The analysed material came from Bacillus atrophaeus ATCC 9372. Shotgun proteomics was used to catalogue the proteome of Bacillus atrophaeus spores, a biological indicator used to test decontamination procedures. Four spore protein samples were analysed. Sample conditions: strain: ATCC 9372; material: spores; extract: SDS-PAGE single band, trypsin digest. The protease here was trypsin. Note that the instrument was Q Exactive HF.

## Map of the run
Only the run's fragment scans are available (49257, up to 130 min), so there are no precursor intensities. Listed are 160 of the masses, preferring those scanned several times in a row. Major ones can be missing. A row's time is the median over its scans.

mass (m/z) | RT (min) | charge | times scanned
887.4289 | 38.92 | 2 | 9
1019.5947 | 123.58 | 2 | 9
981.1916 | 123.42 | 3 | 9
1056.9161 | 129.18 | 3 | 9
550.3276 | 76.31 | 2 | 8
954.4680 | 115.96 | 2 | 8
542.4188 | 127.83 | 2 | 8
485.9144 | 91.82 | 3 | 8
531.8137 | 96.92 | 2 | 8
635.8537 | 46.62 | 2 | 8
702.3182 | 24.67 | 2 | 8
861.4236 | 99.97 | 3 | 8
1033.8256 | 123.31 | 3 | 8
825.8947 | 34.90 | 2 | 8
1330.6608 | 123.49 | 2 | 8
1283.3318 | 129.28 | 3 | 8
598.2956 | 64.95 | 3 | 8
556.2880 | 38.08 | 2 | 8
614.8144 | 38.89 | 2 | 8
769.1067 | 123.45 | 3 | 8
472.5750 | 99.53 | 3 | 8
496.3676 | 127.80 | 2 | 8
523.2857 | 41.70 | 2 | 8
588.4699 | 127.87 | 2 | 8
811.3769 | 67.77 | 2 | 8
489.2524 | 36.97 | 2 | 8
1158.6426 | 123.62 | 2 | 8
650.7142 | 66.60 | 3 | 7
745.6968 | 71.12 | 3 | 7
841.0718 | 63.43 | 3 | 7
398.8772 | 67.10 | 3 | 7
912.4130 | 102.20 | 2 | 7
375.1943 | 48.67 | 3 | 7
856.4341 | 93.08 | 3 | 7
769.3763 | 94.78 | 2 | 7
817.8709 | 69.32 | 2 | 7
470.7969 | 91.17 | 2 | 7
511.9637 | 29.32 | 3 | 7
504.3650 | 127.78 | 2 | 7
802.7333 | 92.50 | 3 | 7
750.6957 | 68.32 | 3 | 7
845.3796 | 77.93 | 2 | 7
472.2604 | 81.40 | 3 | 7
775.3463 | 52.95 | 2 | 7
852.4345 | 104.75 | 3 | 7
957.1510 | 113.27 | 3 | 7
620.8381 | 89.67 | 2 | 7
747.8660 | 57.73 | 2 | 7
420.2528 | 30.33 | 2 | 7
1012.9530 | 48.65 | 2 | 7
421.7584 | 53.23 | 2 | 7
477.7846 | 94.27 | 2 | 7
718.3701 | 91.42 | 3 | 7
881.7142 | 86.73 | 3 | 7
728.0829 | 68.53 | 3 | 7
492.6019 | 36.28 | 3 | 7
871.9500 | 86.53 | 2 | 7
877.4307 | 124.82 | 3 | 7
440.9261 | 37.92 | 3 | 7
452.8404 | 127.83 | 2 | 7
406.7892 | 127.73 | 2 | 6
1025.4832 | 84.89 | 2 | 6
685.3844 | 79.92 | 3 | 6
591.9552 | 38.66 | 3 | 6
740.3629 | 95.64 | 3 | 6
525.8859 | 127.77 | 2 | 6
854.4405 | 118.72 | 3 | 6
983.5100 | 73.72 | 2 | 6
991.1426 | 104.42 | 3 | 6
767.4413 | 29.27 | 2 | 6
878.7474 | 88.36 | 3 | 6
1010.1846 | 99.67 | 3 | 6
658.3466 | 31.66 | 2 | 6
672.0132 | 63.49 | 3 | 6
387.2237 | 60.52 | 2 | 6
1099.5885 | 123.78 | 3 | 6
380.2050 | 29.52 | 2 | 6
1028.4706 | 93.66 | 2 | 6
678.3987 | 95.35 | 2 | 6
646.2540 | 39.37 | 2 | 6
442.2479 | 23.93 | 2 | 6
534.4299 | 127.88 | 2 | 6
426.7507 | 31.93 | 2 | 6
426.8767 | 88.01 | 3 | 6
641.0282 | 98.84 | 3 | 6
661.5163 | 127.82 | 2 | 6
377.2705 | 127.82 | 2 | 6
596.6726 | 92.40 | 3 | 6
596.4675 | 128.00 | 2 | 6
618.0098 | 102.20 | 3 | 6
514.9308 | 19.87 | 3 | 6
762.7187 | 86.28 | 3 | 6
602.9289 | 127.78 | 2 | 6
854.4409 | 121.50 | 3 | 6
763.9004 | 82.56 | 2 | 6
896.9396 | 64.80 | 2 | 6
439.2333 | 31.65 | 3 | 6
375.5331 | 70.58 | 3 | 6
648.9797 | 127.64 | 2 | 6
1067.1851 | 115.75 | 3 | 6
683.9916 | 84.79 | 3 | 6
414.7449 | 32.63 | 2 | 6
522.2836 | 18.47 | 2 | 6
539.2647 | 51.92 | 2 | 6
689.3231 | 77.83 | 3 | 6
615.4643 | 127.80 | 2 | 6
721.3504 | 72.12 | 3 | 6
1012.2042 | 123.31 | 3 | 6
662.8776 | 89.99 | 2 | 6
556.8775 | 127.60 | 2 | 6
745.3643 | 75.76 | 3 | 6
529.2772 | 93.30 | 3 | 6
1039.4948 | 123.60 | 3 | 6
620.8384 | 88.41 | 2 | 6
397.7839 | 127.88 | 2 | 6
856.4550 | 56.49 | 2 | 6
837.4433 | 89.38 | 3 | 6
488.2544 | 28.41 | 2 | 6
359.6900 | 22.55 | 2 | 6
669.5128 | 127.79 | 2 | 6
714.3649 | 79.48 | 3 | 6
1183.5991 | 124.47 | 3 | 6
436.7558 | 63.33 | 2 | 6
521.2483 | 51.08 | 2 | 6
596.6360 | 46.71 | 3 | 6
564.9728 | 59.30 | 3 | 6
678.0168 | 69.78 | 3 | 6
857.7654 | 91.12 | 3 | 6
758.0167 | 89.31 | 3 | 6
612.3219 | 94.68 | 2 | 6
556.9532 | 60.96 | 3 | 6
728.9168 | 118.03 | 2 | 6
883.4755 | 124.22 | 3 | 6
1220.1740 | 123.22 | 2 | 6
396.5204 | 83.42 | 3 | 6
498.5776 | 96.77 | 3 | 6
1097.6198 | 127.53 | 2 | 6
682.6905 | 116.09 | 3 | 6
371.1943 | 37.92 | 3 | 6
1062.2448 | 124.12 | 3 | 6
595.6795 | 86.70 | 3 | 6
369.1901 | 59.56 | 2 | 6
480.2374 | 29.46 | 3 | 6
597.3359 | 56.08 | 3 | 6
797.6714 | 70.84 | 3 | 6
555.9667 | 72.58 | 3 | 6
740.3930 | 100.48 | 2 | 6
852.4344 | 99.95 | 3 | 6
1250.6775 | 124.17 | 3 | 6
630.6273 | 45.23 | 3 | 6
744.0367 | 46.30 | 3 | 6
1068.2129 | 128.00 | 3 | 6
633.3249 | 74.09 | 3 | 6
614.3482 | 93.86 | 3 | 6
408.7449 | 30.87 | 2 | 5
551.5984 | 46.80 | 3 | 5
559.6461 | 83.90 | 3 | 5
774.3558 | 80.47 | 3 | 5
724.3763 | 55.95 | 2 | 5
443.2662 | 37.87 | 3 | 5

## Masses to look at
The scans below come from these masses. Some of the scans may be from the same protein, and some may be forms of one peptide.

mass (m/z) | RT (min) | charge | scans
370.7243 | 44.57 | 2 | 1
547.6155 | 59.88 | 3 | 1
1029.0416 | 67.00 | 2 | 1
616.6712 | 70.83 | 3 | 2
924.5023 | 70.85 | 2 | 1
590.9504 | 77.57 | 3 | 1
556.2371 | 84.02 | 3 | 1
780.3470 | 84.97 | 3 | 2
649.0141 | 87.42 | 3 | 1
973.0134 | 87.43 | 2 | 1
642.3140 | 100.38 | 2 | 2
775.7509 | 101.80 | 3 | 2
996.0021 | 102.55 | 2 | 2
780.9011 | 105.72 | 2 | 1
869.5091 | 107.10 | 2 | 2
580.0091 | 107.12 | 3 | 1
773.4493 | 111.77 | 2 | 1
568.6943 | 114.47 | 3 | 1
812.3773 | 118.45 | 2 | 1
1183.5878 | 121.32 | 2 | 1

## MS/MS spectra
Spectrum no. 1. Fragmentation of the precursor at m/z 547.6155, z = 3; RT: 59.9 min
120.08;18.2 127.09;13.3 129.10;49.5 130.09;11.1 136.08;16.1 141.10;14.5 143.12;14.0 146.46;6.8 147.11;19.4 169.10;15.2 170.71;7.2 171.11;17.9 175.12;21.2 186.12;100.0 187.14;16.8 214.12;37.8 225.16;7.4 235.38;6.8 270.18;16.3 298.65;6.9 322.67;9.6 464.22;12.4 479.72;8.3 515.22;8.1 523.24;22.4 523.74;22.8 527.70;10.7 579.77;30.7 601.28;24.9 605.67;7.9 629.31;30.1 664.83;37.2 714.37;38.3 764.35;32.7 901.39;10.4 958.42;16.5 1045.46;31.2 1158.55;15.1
Peaks accounted for:
| m/z | ion |
|---|---|
| 175.12 | y1 +R |
| 464.22 | y4 +SAM |
| 601.28 | y5 +H |
| 764.35 | y6 +Y |
| 958.42 | y8 +GH |
| 479.72 | y8++ |
| 1045.46 | y9 +S |
| 523.24 | y9++ |
| 1158.55 | y10 +L |
| 579.77 | y10++ |
| 629.31 | y11++ +V |
| 664.83 | y12++ +A |
| 714.37 | y13++ +V |
| 214.12 | b2 +NV |
| 186.12 | a2 |
| 143.12 | VA-CO internal |
| 171.11 | VA internal |
| 270.18 | VVA internal |
| 136.08 | Imm-Y |
| 523.74 | y9++ isotope |
Rank 1: NVVAVLSGHYHSAMR (0.99)
Source protein: Exported phosphohydrolase (BATR1942_15425, A0ABM5M1R6)

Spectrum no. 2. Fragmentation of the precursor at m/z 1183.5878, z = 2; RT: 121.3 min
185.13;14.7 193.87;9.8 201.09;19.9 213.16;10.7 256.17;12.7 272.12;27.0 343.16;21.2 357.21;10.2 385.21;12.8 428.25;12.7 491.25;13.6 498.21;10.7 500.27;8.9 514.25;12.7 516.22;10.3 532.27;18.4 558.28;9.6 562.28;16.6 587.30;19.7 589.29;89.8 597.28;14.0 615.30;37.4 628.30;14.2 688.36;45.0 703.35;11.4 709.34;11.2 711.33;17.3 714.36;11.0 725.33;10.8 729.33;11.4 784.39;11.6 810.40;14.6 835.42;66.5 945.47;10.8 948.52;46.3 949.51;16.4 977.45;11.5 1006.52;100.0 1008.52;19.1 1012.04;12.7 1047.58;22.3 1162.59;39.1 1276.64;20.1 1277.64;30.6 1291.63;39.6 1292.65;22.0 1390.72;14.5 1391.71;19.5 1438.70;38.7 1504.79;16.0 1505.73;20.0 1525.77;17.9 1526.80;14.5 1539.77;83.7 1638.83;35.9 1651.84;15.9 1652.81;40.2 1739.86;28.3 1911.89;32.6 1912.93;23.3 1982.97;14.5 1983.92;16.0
Peaks accounted for: -
Rank 1: no reliable match
A peptide near this m/z would explain some peaks: LAAEAGDTVTFEDVLFVGGDNVK/2 at m/z 1184.09, with b2 185.13, b3 256.17, b4 385.21, y5 532.27, y6 589.29, b7 628.30, y7 688.36, y10 1047.58, y14 1539.77, y15 1638.83, y19 1982.97

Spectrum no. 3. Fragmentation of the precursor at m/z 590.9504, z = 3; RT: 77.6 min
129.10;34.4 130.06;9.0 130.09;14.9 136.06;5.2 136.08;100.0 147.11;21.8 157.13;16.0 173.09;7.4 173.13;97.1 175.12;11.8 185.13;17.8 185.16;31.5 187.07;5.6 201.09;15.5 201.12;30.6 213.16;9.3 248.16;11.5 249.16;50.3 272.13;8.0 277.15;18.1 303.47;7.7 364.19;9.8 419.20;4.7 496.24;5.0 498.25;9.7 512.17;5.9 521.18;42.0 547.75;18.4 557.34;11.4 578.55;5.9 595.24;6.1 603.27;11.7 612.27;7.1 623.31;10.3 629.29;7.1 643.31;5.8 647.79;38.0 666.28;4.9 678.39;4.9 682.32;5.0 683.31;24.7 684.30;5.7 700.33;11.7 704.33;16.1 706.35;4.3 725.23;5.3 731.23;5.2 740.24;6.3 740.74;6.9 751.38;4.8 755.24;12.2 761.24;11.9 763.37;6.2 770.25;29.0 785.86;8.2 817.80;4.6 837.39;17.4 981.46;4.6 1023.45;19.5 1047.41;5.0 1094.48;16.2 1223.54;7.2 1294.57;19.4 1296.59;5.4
Peaks accounted for:
| m/z | ion |
|---|---|
| 147.11 | y1 +K |
| 248.16 | y2 +T |
| 498.25 | y4 +SY |
| 629.29 | y5 +M |
| 700.33 | y6 +A |
| 837.39 | y7 +H |
| 419.20 | y7++ |
| 1023.45 | y9 +GE |
| 1094.48 | y10 +A |
| 547.75 | y10++ |
| 1223.54 | y11 +E |
| 612.27 | y11++ |
| 1294.57 | y12 +A |
| 647.79 | y12++ |
| 704.33 | y13++ +I |
| 785.86 | y14++ +Y |
| 201.12 | b2 +SL |
| 364.19 | b3 +Y |
| 129.10 | y1-H2O |
| 130.09 | y1-NH3 |
| 682.32 | y6-H2O |
| 683.31 | y6-NH3 |
| 603.27 | y11-H2O++ |
| 173.13 | a2 |
| 157.13 | IA-CO internal |
| 173.09 | AE-CO internal |
| 185.13 | IA internal |
| 187.07 | GE internal |
| 201.09 | AE internal |
| 249.16 | LY-CO internal |
| 277.15 | LY internal |
| 136.08 | Imm-Y |
Rank 1: SLYIAEAGEHAMSYTK (0.99)
Source protein: Hydrolase (BATR1942_10110, A0ABM5LYV6)

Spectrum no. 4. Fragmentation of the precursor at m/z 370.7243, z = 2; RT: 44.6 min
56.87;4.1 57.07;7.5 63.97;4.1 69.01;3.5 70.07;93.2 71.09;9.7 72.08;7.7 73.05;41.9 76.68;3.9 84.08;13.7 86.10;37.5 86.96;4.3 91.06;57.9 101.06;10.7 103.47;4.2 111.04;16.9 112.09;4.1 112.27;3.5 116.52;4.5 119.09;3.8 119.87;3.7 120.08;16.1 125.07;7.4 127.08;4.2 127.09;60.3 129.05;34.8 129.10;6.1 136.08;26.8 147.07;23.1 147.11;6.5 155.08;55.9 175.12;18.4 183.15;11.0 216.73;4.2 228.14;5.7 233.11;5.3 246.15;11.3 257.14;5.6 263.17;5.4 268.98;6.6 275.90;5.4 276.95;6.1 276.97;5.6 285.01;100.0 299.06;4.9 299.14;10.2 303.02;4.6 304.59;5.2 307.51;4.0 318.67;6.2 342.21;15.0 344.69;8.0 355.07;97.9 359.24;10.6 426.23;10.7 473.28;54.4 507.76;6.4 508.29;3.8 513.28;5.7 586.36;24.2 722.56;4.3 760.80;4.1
Peaks accounted for:
| m/z | ion |
|---|---|
| 175.12 | y1 +R |
| 246.15 | y2 +A |
| 359.24 | y3 +I |
| 473.28 | y4 +N |
| 586.36 | y5 +L |
| 342.21 | y6++ +P |
| 155.08 | b2 +GP |
| 127.09 | a2 |
| 70.07 | Imm-P |
| 86.10 | Imm-L/I |
| 112.09 | Imm-R-NH3 |
Rank 1: GPLNIAR (0.99)
Source protein: Monooxygenase (BATR1942_20545, A0ABM5M4U0)

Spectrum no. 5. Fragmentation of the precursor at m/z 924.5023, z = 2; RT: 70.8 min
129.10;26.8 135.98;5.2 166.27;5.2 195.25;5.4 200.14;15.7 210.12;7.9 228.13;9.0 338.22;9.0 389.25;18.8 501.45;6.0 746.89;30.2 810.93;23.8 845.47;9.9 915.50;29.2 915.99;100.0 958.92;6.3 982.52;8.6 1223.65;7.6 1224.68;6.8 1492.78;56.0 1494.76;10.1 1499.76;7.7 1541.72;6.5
Peaks accounted for:
| m/z | ion |
|---|---|
| 389.25 | y3 +ITR |
| 845.47 | y7 |
| 982.52 | y8 +H |
| 1223.65 | y10 +QL |
| 1492.78 | y13 +PGD |
| 746.89 | y13++ |
| 810.93 | y14++ +K |
| 228.13 | b2 +QV |
| 210.12 | b2-H2O |
| 338.22 | b3-H2O |
| 200.14 | a2 |
| 915.50 | prec-H2O++ |
| 915.99 | prec-NH3++ |
Rank 1: QVKPGDQLHLEVDITR (0.90)
Source protein: 3-hydroxyacyl-[acyl-carrier-protein] dehydratase FabZ (fabZ, A0ABM5M211)

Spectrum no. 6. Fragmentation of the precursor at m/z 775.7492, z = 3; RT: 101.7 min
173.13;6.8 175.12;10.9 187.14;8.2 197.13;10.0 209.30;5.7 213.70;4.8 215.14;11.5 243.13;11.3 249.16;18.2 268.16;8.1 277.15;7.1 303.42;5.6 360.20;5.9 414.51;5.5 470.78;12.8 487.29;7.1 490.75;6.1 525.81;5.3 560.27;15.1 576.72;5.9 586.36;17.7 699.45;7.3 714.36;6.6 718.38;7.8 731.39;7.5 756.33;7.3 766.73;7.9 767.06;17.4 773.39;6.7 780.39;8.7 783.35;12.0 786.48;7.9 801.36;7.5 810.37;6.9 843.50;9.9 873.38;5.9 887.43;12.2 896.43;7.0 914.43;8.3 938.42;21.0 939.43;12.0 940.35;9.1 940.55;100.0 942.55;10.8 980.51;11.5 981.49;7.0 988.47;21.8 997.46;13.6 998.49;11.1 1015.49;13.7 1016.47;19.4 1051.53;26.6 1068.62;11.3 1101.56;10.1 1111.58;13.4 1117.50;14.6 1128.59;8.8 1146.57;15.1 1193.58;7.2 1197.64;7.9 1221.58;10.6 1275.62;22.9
Peaks accounted for:
| m/z | ion |
|---|---|
| 175.12 | y1 +R |
| 487.29 | y4 +LQA |
| 586.36 | y5 +V |
| 699.45 | y6 +I |
| 786.48 | y7 +S |
| 843.50 | y8 +G |
| 940.55 | y9 +P |
| 470.78 | y9++ |
| 1068.62 | y10 +Q |
| 1197.64 | y11 +E |
| 801.36 | b7 |
| 914.43 | b8 +I |
| 1015.49 | b9 +T |
| 1128.59 | b10 +I |
| 525.81 | y10-H2O++ |
| 783.35 | b7-H2O |
| 896.43 | b8-H2O |
| 997.46 | b9-H2O |
Rank 1: EEGDKEIITIEQPGSIVLQAR (0.99)
Source protein: Beta sliding clamp (BATR1942_18620, A0ABM5M3C4)
Likely also present: SLKDLPDGATIILTNNVAEQGR/3 at m/z 775.75, with y3 360.20, y5 560.27, y7 773.39, y8 887.43, y9 988.47, y10 1101.56

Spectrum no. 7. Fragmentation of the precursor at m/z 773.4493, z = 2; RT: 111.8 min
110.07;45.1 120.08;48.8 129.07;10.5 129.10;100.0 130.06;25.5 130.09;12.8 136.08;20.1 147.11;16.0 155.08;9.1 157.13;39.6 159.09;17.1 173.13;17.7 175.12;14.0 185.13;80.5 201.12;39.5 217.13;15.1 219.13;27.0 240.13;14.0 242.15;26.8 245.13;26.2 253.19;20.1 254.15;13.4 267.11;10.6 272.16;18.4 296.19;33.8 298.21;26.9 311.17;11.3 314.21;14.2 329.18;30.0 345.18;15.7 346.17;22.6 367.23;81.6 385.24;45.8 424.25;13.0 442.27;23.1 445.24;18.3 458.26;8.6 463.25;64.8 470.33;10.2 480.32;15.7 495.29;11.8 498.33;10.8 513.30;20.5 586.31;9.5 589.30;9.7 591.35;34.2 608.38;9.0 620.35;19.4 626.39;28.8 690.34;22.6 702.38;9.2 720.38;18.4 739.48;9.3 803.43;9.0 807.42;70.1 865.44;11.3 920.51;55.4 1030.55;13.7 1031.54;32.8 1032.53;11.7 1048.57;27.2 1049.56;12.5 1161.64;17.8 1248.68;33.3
Peaks accounted for:
| m/z | ion |
|---|---|
| 219.13 | y2 +TV |
| 463.25 | y4 +PF |
| 591.35 | y5 +K |
| 807.42 | y7 +SE |
| 920.51 | y8 +I |
| 1048.57 | y9 +Q |
| 1161.64 | y10 +L |
| 1248.68 | y11 +S |
| 185.13 | b2 +LA |
| 298.21 | b3 +I |
| 385.24 | b4 +S |
| 498.33 | b5 +L |
| 626.39 | b6 +Q |
| 739.48 | b7 +I |
| 201.12 | y2-H2O |
| 445.24 | y4-H2O |
| 702.38 | y6-H2O |
| 1030.55 | y9-H2O |
| 1031.54 | y9-NH3 |
| 367.23 | b4-H2O |
| 480.32 | b5-H2O |
| 608.38 | b6-H2O |
| 157.13 | a2 |
| 470.33 | a5 |
| 217.13 | PF-CO internal |
| 242.15 | LQ internal |
| 245.13 | PF internal |
| 254.15 | AIS-H2O internal |
| 272.16 | AIS internal |
| 296.19 | ISL-H2O internal |
| 311.17 | SLQ-H2O internal |
| 314.21 | ISL internal |
| 329.18 | SLQ internal |
| 345.18 | SEK internal |
| 346.17 | PFT internal |
| 442.27 | ISLQ internal |
| 458.26 | ISEK internal |
| 120.08 | Imm-F |
Rank 1: LAISLQISEKPFTV (0.99)
Source protein: DUF1806 family protein (BATR1942_08410, A0ABM5LXI9)

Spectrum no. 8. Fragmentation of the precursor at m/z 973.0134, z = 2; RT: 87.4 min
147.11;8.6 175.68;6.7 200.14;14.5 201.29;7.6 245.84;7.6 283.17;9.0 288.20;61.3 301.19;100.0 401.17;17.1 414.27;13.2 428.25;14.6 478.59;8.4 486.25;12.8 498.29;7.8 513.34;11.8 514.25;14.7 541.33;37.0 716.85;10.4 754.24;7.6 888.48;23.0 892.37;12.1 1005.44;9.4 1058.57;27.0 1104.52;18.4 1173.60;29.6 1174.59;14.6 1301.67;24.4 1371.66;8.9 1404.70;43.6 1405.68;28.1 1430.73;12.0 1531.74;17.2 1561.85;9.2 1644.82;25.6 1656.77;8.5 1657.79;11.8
Peaks accounted for:
| m/z | ion |
|---|---|
| 147.11 | y1 +K |
| 301.19 | y3 +PG |
| 414.27 | y4 +I |
| 513.34 | y5 +V |
| 1404.70 | y13 |
| 200.14 | b2 +AK |
| 428.25 | b4 +LD |
| 541.33 | b5 +I |
| 716.85 | b13++ |
| 1531.74 | b14 +V |
| 1644.82 | b15 +I |
| 283.17 | y3-H2O |
Rank 1: AKLDIPEDSSYNVVIPGK (0.90)
Source protein: Beta sliding clamp (BATR1942_18620, A0ABM5M3C4)
Likely also present: AAEELEKDGISAEVVDLR/2 at m/z 972.50, with y2 288.20, b4 401.17, y8 888.48, y10 1058.57, y11 1173.60

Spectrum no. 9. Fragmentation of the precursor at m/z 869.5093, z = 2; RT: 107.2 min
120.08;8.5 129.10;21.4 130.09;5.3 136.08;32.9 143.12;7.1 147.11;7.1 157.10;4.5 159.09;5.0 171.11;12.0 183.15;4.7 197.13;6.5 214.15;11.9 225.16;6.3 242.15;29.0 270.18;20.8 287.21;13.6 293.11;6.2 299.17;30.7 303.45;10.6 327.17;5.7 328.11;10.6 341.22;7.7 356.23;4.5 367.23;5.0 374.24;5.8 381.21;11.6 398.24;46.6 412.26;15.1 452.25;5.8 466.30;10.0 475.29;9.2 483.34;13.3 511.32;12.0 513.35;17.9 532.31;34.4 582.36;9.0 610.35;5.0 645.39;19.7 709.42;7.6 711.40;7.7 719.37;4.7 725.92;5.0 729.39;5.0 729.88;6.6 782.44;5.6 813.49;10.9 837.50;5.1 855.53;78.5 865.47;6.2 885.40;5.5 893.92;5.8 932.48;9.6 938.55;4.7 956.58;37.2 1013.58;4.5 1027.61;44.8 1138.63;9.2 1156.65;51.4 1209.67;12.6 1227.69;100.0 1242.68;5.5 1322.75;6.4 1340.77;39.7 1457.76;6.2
Peaks accounted for:
| m/z | ion |
|---|---|
| 147.11 | y1 +K |
| 374.24 | y3 +QV |
| 475.29 | y4 +T |
| 532.31 | y5 +G |
| 645.39 | y6 +I |
| 855.53 | y8 +PL |
| 956.58 | y9 +T |
| 1027.61 | y10 +A |
| 1156.65 | y11 +E |
| 1227.69 | y12 +A |
| 1340.77 | y13 +I |
| 157.10 | b2 +VG |
| 270.18 | b3 +L |
| 398.24 | b4 +Q |
| 511.32 | b5 +I |
| 582.36 | b6 +A |
| 711.40 | b7 +E |
| 782.44 | b8 +A |
| 130.09 | y1-NH3 |
| 356.23 | y3-H2O |
| 1138.63 | y11-H2O |
| 1209.67 | y12-H2O |
| 725.92 | y14-H2O++ |
| 381.21 | b4-NH3 |
| 865.47 | b9-H2O |
| 129.10 | a2 |
| 143.12 | GL-CO internal |
| 171.11 | GL internal |
| 214.15 | LQ-CO internal |
| 242.15 | LQ internal |
| 299.17 | GLQ internal |
| 412.26 | GLQI internal |
| 610.35 | PLIGTQ internal |
Rank 1: VGLQIAEATPLIGTQVK (0.99)
Source protein: Cytochrome b6 (BATR1942_09145, A0ABM5LY05)

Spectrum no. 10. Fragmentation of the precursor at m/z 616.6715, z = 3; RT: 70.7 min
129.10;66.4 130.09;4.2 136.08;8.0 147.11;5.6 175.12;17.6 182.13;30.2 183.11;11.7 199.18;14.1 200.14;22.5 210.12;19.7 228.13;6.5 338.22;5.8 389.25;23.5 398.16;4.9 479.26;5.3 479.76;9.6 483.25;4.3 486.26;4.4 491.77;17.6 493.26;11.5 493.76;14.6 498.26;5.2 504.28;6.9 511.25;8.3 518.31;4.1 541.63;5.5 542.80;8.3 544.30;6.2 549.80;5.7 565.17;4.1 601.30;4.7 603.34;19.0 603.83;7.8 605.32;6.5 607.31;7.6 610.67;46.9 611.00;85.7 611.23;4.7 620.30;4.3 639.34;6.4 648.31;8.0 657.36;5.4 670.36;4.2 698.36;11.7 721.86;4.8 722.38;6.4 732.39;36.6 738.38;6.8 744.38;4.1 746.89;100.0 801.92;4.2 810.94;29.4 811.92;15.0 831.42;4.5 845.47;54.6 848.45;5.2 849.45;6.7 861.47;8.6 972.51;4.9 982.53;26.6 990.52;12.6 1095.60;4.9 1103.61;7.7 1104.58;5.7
Same neutral mass as scan 5, at another charge and at about the same time. Shared peaks include that scan's b2, y3, y7, y8, y13++ and y14++.
Peaks accounted for:
| m/z | ion |
|---|---|
| 175.12 | y1 +R |
| 389.25 | y3 +IT |
| 504.28 | y4 +D |
| 603.34 | y5 +V |
| 732.39 | y6 +E |
| 845.47 | y7 +L |
| 982.53 | y8 +H |
| 491.77 | y8++ |
| 1095.60 | y9 +L |
| 698.36 | y12++ +GDQ |
| 746.89 | y13++ +P |
| 498.26 | y13+++ |
| 810.94 | y14++ +K |
| 228.13 | b2 +QV |
| 486.26 | y4-H2O |
| 483.25 | y8-NH3++ |
| 738.38 | y13-NH3++ |
| 801.92 | y14-H2O++ |
| 210.12 | b2-H2O |
| 338.22 | b3-H2O |
| 848.45 | b8-H2O |
| 849.45 | b8-NH3 |
| 493.26 | b9-H2O++ |
| 493.76 | b9-NH3++ |
| 549.80 | b10-H2O++ |
| 721.86 | b13-NH3++ |
| 200.14 | a2 |
| 610.67 | prec-H2O+++ |
| 611.00 | prec-NH3+++ |
| 398.16 | PGDQ internal |
| 479.26 | HLEV internal |
| 511.25 | PGDQL internal |
| 648.31 | PGDQLH internal |
Rank 1: QVKPGDQLHLEVDITR (0.99)
Source protein: 3-hydroxyacyl-[acyl-carrier-protein] dehydratase FabZ (fabZ, A0ABM5M211)

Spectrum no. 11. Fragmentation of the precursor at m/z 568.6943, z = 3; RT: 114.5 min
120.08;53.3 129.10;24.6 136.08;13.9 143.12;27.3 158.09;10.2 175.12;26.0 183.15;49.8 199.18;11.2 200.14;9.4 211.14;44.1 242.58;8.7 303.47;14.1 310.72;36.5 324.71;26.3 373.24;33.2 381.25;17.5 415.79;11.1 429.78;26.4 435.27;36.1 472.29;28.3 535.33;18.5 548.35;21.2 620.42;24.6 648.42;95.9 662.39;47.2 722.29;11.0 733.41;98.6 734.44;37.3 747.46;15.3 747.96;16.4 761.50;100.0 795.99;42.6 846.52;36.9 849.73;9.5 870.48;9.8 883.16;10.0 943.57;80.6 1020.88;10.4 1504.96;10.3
Peaks accounted for:
| m/z | ion |
|---|---|
| 175.12 | y1 +R |
| 435.27 | y3 +FL |
| 548.35 | y4 +L |
| 662.39 | y5 +N |
| 846.52 | y7 +LA |
| 943.57 | y8 +P |
| 472.29 | y8++ |
| 795.99 | y14++ |
| 211.14 | b2 +LP |
| 535.33 | b5 +ARP |
| 648.42 | b6 +I |
| 324.71 | b6++ |
| 761.50 | b7 +L |
| 381.25 | b7++ |
| 429.78 | b8++ +P |
| 158.09 | y1-NH3 |
| 183.15 | a2 |
| 620.42 | a6 |
| 120.08 | Imm-F |
Rank 1: LPARPILPLANLFLR (0.99)
Source protein: Hydrolase (BATR1942_10110, A0ABM5LYV6)

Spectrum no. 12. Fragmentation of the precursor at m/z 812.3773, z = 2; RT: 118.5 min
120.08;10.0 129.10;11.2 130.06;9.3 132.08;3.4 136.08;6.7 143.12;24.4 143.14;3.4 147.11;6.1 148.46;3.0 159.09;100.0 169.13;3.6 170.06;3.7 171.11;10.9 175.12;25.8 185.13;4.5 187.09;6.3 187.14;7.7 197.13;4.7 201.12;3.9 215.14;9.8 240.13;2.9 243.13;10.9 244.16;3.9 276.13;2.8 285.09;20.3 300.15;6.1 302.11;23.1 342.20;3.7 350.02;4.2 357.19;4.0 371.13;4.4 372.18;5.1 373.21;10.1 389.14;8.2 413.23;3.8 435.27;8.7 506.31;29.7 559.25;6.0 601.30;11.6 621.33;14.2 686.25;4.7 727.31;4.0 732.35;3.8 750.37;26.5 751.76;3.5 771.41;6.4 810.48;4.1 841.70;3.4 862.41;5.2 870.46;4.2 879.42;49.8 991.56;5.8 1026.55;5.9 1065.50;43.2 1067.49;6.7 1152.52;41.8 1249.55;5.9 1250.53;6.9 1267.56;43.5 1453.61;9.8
Peaks accounted for:
| m/z | ion |
|---|---|
| 175.12 | y1 +R |
| 435.27 | y3 +FI |
| 506.31 | y4 +A |
| 621.33 | y5 +D |
| 750.37 | y6 +E |
| 879.42 | y7 +E |
| 1065.50 | y8 +W |
| 1152.52 | y9 +S |
| 1267.56 | y10 +D |
| 1453.61 | y11 +W |
| 727.31 | y11++ |
| 171.11 | b2 +GL |
| 357.19 | b3 +W |
| 559.25 | b5 +DS |
| 732.35 | y6-H2O |
| 1249.55 | y10-H2O |
| 1250.53 | y10-NH3 |
| 143.12 | a2 |
| 302.11 | WD internal |
| 371.13 | WDS-H2O internal |
| 389.14 | WDS internal |
| 120.08 | Imm-F |
| 159.09 | Imm-W |
Rank 1: GLWDSWEEDAFIR (0.99)
Source protein: Monooxygenase (BATR1942_20545, A0ABM5M4U0)
Likely also present: AVELLDLVGIPMPEK/2 at m/z 812.46, with y1 147.11, b3 300.15, y3 373.21, y5 601.30, y7 771.41

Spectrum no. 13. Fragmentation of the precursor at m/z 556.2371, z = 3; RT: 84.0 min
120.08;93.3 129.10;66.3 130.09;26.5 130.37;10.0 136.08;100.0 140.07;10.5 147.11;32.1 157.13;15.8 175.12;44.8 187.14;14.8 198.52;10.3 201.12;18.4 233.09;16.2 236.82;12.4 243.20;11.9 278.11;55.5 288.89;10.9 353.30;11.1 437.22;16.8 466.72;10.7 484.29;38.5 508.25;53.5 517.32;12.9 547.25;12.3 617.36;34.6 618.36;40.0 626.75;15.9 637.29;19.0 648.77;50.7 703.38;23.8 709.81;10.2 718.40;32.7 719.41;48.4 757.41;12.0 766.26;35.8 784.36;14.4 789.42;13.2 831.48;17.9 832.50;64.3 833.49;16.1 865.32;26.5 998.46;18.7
Peaks accounted for:
| m/z | ion |
|---|---|
| 175.12 | y1 +R |
| 437.22 | y3 +FD |
| 508.25 | y4 +A |
| 637.29 | y5 +E |
| 784.36 | y6 +F |
| 998.46 | y8 +DV |
| 709.81 | y12-H2O++ |
| 766.26 | b7-H2O |
| 865.32 | b8-H2O |
| 120.08 | Imm-F |
Rank 1: ETEDGHDVFEAFDR (0.90)
Source protein: Hydrolase (BATR1942_10110, A0ABM5LYV6)

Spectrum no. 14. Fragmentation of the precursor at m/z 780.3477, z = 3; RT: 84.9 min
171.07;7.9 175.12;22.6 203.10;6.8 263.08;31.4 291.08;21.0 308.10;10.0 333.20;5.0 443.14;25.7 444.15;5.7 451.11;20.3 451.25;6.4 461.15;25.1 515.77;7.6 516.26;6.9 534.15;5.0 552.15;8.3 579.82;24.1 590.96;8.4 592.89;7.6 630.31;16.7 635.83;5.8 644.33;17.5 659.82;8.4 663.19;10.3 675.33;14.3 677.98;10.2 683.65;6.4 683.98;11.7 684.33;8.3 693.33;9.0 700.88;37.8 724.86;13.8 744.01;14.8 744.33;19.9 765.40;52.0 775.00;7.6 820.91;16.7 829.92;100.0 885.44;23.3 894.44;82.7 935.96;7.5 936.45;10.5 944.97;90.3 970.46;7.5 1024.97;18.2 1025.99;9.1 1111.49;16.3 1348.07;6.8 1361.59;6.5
Peaks accounted for: -
Rank 1: no reliable match

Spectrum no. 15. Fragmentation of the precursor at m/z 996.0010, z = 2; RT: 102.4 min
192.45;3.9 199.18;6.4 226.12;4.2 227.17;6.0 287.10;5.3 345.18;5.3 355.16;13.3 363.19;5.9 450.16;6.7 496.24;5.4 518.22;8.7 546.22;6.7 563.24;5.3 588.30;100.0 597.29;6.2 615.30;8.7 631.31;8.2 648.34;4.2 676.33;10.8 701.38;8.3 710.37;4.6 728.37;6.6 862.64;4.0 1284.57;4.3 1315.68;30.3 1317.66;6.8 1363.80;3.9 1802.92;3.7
Peaks accounted for:
| m/z | ion |
|---|---|
| 363.19 | y3 +ESK |
| 588.30 | y5 +PQ |
| 701.38 | y6 +I |
| 1315.68 | y12 |
| 227.17 | b2 +LL |
| 676.33 | b6 |
| 345.18 | y3-H2O |
| 496.24 | b5-NH3 |
| 199.18 | a2 |
| 226.12 | PQ internal |
| 287.10 | DGN internal |
| 355.16 | PQE internal |
| 450.16 | DGNY internal |
| 615.30 | PDTTSL internal |
Rank 1: LLDGNYPDTTSLIPQESK (0.90)
Source protein: Beta sliding clamp (BATR1942_18620, A0ABM5M3C4)

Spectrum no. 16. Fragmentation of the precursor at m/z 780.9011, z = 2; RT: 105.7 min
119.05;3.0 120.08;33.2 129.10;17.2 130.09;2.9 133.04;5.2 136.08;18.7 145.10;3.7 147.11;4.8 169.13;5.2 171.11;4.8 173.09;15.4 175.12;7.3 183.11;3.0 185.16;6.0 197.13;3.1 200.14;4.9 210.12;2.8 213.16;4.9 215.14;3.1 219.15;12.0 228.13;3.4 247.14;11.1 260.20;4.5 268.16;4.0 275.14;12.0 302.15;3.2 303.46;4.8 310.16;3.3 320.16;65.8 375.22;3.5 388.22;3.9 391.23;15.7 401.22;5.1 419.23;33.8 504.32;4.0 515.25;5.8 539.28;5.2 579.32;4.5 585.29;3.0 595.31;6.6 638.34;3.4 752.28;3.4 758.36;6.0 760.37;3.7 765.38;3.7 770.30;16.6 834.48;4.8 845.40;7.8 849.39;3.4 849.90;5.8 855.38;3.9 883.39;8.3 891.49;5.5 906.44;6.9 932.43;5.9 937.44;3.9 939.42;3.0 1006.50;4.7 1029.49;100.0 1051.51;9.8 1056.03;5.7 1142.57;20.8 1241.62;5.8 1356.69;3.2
Peaks accounted for:
| m/z | ion |
|---|---|
| 147.11 | y1 +K |
| 260.20 | y2 +L |
| 375.22 | y3 +D |
| 595.31 | y5 +GY |
| 758.36 | y6 +Y |
| 845.40 | y7 +S |
| 932.43 | y8 +S |
| 1029.49 | y9 +P |
| 515.25 | y9++ |
| 1142.57 | y10 +I |
| 1241.62 | y11 +V |
| 173.09 | b2 +TA |
| 320.16 | b3 +F |
| 419.23 | b4 +V |
| 129.10 | y1-H2O |
| 130.09 | y1-NH3 |
| 302.15 | b3-H2O |
| 401.22 | b4-H2O |
| 145.10 | a2 |
| 391.23 | a4 |
| 185.16 | VI-CO internal |
| 213.16 | VI internal |
| 219.15 | FV-CO internal |
| 247.14 | FV internal |
| 120.08 | Imm-F |
| 136.08 | Imm-Y |
Rank 1: TAFVIPSSYGYDLK (0.99)
Source protein: Hydrolase (BATR1942_10110, A0ABM5LYV6)

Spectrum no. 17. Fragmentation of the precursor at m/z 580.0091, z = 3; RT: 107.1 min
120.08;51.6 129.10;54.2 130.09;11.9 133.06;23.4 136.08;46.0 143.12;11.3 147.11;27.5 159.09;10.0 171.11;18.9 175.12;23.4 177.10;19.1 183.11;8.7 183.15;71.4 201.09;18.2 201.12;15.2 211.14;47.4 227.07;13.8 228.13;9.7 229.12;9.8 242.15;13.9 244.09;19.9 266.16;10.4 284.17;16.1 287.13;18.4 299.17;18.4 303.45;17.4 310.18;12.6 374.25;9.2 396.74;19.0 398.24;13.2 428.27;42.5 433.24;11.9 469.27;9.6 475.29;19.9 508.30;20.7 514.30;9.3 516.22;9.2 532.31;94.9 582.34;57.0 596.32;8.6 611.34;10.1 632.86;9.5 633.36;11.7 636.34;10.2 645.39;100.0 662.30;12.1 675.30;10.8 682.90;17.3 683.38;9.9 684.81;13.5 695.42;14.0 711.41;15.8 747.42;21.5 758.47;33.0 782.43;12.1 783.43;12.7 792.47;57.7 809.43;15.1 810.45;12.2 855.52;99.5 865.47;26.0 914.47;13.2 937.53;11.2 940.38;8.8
The same neutral mass as scan 9, at another charge and at about the same time. Shared peaks include that scan's b4, b7, b8, y1, y4, y5, y6 and y8.
Peaks accounted for:
| m/z | ion |
|---|---|
| 147.11 | y1 +K |
| 475.29 | y4 +TQV |
| 532.31 | y5 +G |
| 645.39 | y6 +I |
| 758.47 | y7 +L |
| 855.52 | y8 +P |
| 428.27 | y8++ |
| 398.24 | b4 |
| 711.41 | b7 +IAE |
| 782.43 | b8 +A |
| 130.09 | y1-NH3 |
| 514.30 | y5-H2O |
| 865.47 | b9-H2O |
| 129.10 | a2 |
| 287.13 | GTQ internal |
| 299.17 | GLQ internal |
Rank 1: VGLQIAEATPLIGTQVK (0.99)
Source protein: Cytochrome b6 (BATR1942_09145, A0ABM5LY05)

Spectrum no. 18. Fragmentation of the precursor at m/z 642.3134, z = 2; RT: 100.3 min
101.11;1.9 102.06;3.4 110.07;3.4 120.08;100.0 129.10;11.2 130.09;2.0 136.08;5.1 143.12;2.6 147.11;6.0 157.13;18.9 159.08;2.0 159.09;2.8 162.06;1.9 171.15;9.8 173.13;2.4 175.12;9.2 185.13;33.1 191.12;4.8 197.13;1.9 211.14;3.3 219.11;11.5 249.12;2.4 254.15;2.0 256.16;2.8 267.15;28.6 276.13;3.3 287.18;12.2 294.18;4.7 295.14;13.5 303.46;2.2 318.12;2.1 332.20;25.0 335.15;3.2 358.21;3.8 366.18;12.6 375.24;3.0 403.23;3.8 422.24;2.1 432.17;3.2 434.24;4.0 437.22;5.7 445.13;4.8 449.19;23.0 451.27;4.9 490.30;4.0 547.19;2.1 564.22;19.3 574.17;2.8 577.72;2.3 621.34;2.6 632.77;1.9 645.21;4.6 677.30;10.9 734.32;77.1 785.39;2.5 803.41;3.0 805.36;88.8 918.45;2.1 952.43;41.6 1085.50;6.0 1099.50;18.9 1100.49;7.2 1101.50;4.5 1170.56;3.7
Peaks accounted for:
| m/z | ion |
|---|---|
| 175.12 | y1 +R |
| 335.15 | y2 +C(+57.02) |
| 449.19 | y3 +N |
| 564.22 | y4 +D |
| 677.30 | y5 +I |
| 734.32 | y6 +G |
| 805.36 | y7 +A |
| 952.43 | y8 +F |
| 1099.50 | y9 +F |
| 185.13 | b2 +LA |
| 332.20 | b3 +F |
| 318.12 | y2-NH3 |
| 432.17 | y3-NH3 |
| 547.19 | y4-NH3 |
| 157.13 | a2 |
| 191.12 | AF-CO internal |
| 219.11 | AF internal |
| 267.15 | FF-CO internal |
| 276.13 | FAG internal |
| 295.14 | FF internal |
| 366.18 | AFF internal |
| 437.22 | AFFA internal |
| 120.08 | Imm-F |
Rank 1: LAFFAGIDNC(+57.02)R (0.99)
Source protein: 3-hydroxyacyl-[acyl-carrier-protein] dehydratase FabZ (fabZ, A0ABM5M211)

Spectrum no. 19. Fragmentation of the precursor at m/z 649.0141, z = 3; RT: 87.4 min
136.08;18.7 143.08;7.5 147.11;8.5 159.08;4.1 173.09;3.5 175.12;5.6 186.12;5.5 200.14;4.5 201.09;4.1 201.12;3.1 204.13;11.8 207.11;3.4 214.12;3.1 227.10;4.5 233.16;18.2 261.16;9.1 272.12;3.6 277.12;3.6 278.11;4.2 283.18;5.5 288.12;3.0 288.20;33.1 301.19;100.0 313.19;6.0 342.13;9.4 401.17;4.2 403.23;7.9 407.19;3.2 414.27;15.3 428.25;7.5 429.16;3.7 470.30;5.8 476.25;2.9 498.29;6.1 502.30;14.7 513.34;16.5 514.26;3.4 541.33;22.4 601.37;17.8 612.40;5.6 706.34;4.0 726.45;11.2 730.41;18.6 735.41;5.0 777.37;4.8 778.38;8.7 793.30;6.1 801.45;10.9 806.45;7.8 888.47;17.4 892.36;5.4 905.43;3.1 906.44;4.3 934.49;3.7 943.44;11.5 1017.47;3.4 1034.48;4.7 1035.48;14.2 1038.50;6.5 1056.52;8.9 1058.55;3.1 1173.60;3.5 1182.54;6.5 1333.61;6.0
Same neutral mass as scan 8, in a different charge state and at about the same time. The peaks in common include that scan's b2, b4, b5, y1, y3, y4 and y5.
Peaks accounted for:
| m/z | ion |
|---|---|
| 147.11 | y1 +K |
| 204.13 | y2 +G |
| 301.19 | y3 +P |
| 414.27 | y4 +I |
| 513.34 | y5 +V |
| 612.40 | y6 +V |
| 726.45 | y7 +N |
| 200.14 | b2 +AK |
| 428.25 | b4 +LD |
| 541.33 | b5 +I |
| 1056.52 | b10 |
| 1333.61 | b12 +YN |
| 186.12 | y2-H2O |
| 283.18 | y3-H2O |
| 476.25 | b9-H2O++ |
| 1038.50 | b10-H2O |
| 214.12 | NV internal |
| 227.10 | PE internal |
| 278.11 | YN internal |
| 313.19 | NVV internal |
| 342.13 | PED internal |
| 429.16 | PEDS internal |
| 470.30 | KLDI internal |
| 136.08 | Imm-Y |
Rank 1: AKLDIPEDSSYNVVIPGK (0.99)
Source protein: Beta sliding clamp (BATR1942_18620, A0ABM5M3C4)
Likely also present: AAEELEKDGISAEVVDLR/3 at m/z 648.67, with b2 143.08, y1 175.12, b3 272.12, y2 288.20, b4 401.17, y3 403.23, y4 502.30, y5 601.37, y6 730.41, y7 801.45, y8 888.47, b9 943.44, y11 1173.60

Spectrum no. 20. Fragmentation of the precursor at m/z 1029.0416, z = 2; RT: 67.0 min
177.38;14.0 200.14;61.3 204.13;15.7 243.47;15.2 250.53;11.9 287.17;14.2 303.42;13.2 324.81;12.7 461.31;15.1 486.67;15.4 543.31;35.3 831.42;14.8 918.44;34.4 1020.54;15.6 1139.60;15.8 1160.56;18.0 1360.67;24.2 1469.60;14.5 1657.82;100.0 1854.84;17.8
Peaks accounted for:
| m/z | ion |
|---|---|
| 204.13 | y2 +GK |
| 543.31 | y5 +PEI |
| 831.42 | y8 +SNS |
| 918.44 | y9 +S |
| 1657.82 | y16 |
| 200.14 | AK internal |
| 287.17 | SAK internal |
Rank 1: LSAKPAESIEISSNSPEIGK (0.90)
Source protein: Beta sliding clamp (BATR1942_18620, A0ABM5M3C4)

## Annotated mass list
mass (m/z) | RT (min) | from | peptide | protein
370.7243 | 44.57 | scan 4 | GPLNIAR | Monooxygenase (A0ABM5M4U0)
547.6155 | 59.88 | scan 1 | NVVAVLSGHYHSAMR | Exported phosphohydrolase (A0ABM5M1R6)
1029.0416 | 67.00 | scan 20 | LSAKPAESIEISSNSPEIGK | Beta sliding clamp (A0ABM5M3C4)
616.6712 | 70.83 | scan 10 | QVKPGDQLHLEVDITR | fabZ
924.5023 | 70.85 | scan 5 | QVKPGDQLHLEVDITR | fabZ
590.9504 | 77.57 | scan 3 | SLYIAEAGEHAMSYTK | Hydrolase (A0ABM5LYV6)
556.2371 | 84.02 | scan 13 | ETEDGHDVFEAFDR | Hydrolase (A0ABM5LYV6)
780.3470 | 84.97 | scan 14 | unassigned | -
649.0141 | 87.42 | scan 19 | AKLDIPEDSSYNVVIPGK | Beta sliding clamp (A0ABM5M3C4)
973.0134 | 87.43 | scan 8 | AKLDIPEDSSYNVVIPGK | Beta sliding clamp (A0ABM5M3C4)
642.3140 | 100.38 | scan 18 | LAFFAGIDNC(+57.02)R | fabZ
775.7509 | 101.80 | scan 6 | EEGDKEIITIEQPGSIVLQAR | Beta sliding clamp (A0ABM5M3C4)
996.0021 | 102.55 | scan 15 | LLDGNYPDTTSLIPQESK | Beta sliding clamp (A0ABM5M3C4)
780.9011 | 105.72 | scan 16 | TAFVIPSSYGYDLK | Hydrolase (A0ABM5LYV6)
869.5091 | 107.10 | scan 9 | VGLQIAEATPLIGTQVK | Cytochrome b6 (A0ABM5LY05)
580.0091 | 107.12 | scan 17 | VGLQIAEATPLIGTQVK | Cytochrome b6 (A0ABM5LY05)
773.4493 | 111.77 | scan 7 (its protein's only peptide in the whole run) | LAISLQISEKPFTV | DUF1806 family protein (A0ABM5LXI9) (rests on one peptide)
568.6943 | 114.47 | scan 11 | LPARPILPLANLFLR | Hydrolase (A0ABM5LYV6)
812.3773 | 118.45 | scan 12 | GLWDSWEEDAFIR | Monooxygenase (A0ABM5M4U0)
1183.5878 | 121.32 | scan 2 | unassigned | -

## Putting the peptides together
- Scans 3, 11, 13 and 16: 4 peptides of Hydrolase (BATR1942_10110, A0ABM5LYV6). These scans cover residues 70-83, 87-100, 233-247 and 298-313 of its 332 residues.
- Scans 4 and 12: 2 peptides of Monooxygenase (BATR1942_20545, A0ABM5M4U0). These scans cover residues 162-174 and 201-207 of its 441 residues.
- Scans 5, 10 and 18: 2 peptides of 3-hydroxyacyl-[acyl-carrier-protein] dehydratase FabZ (fabZ, A0ABM5M211). These scans cover residues 82-92 and 96-111 of its 144 residues.
- Scans 6, 8, 15, 19 and 20: 4 peptides of Beta sliding clamp (BATR1942_18620, A0ABM5M3C4). These scans cover residues 60-80, 189-206, 244-261 and 292-311 of its 378 residues.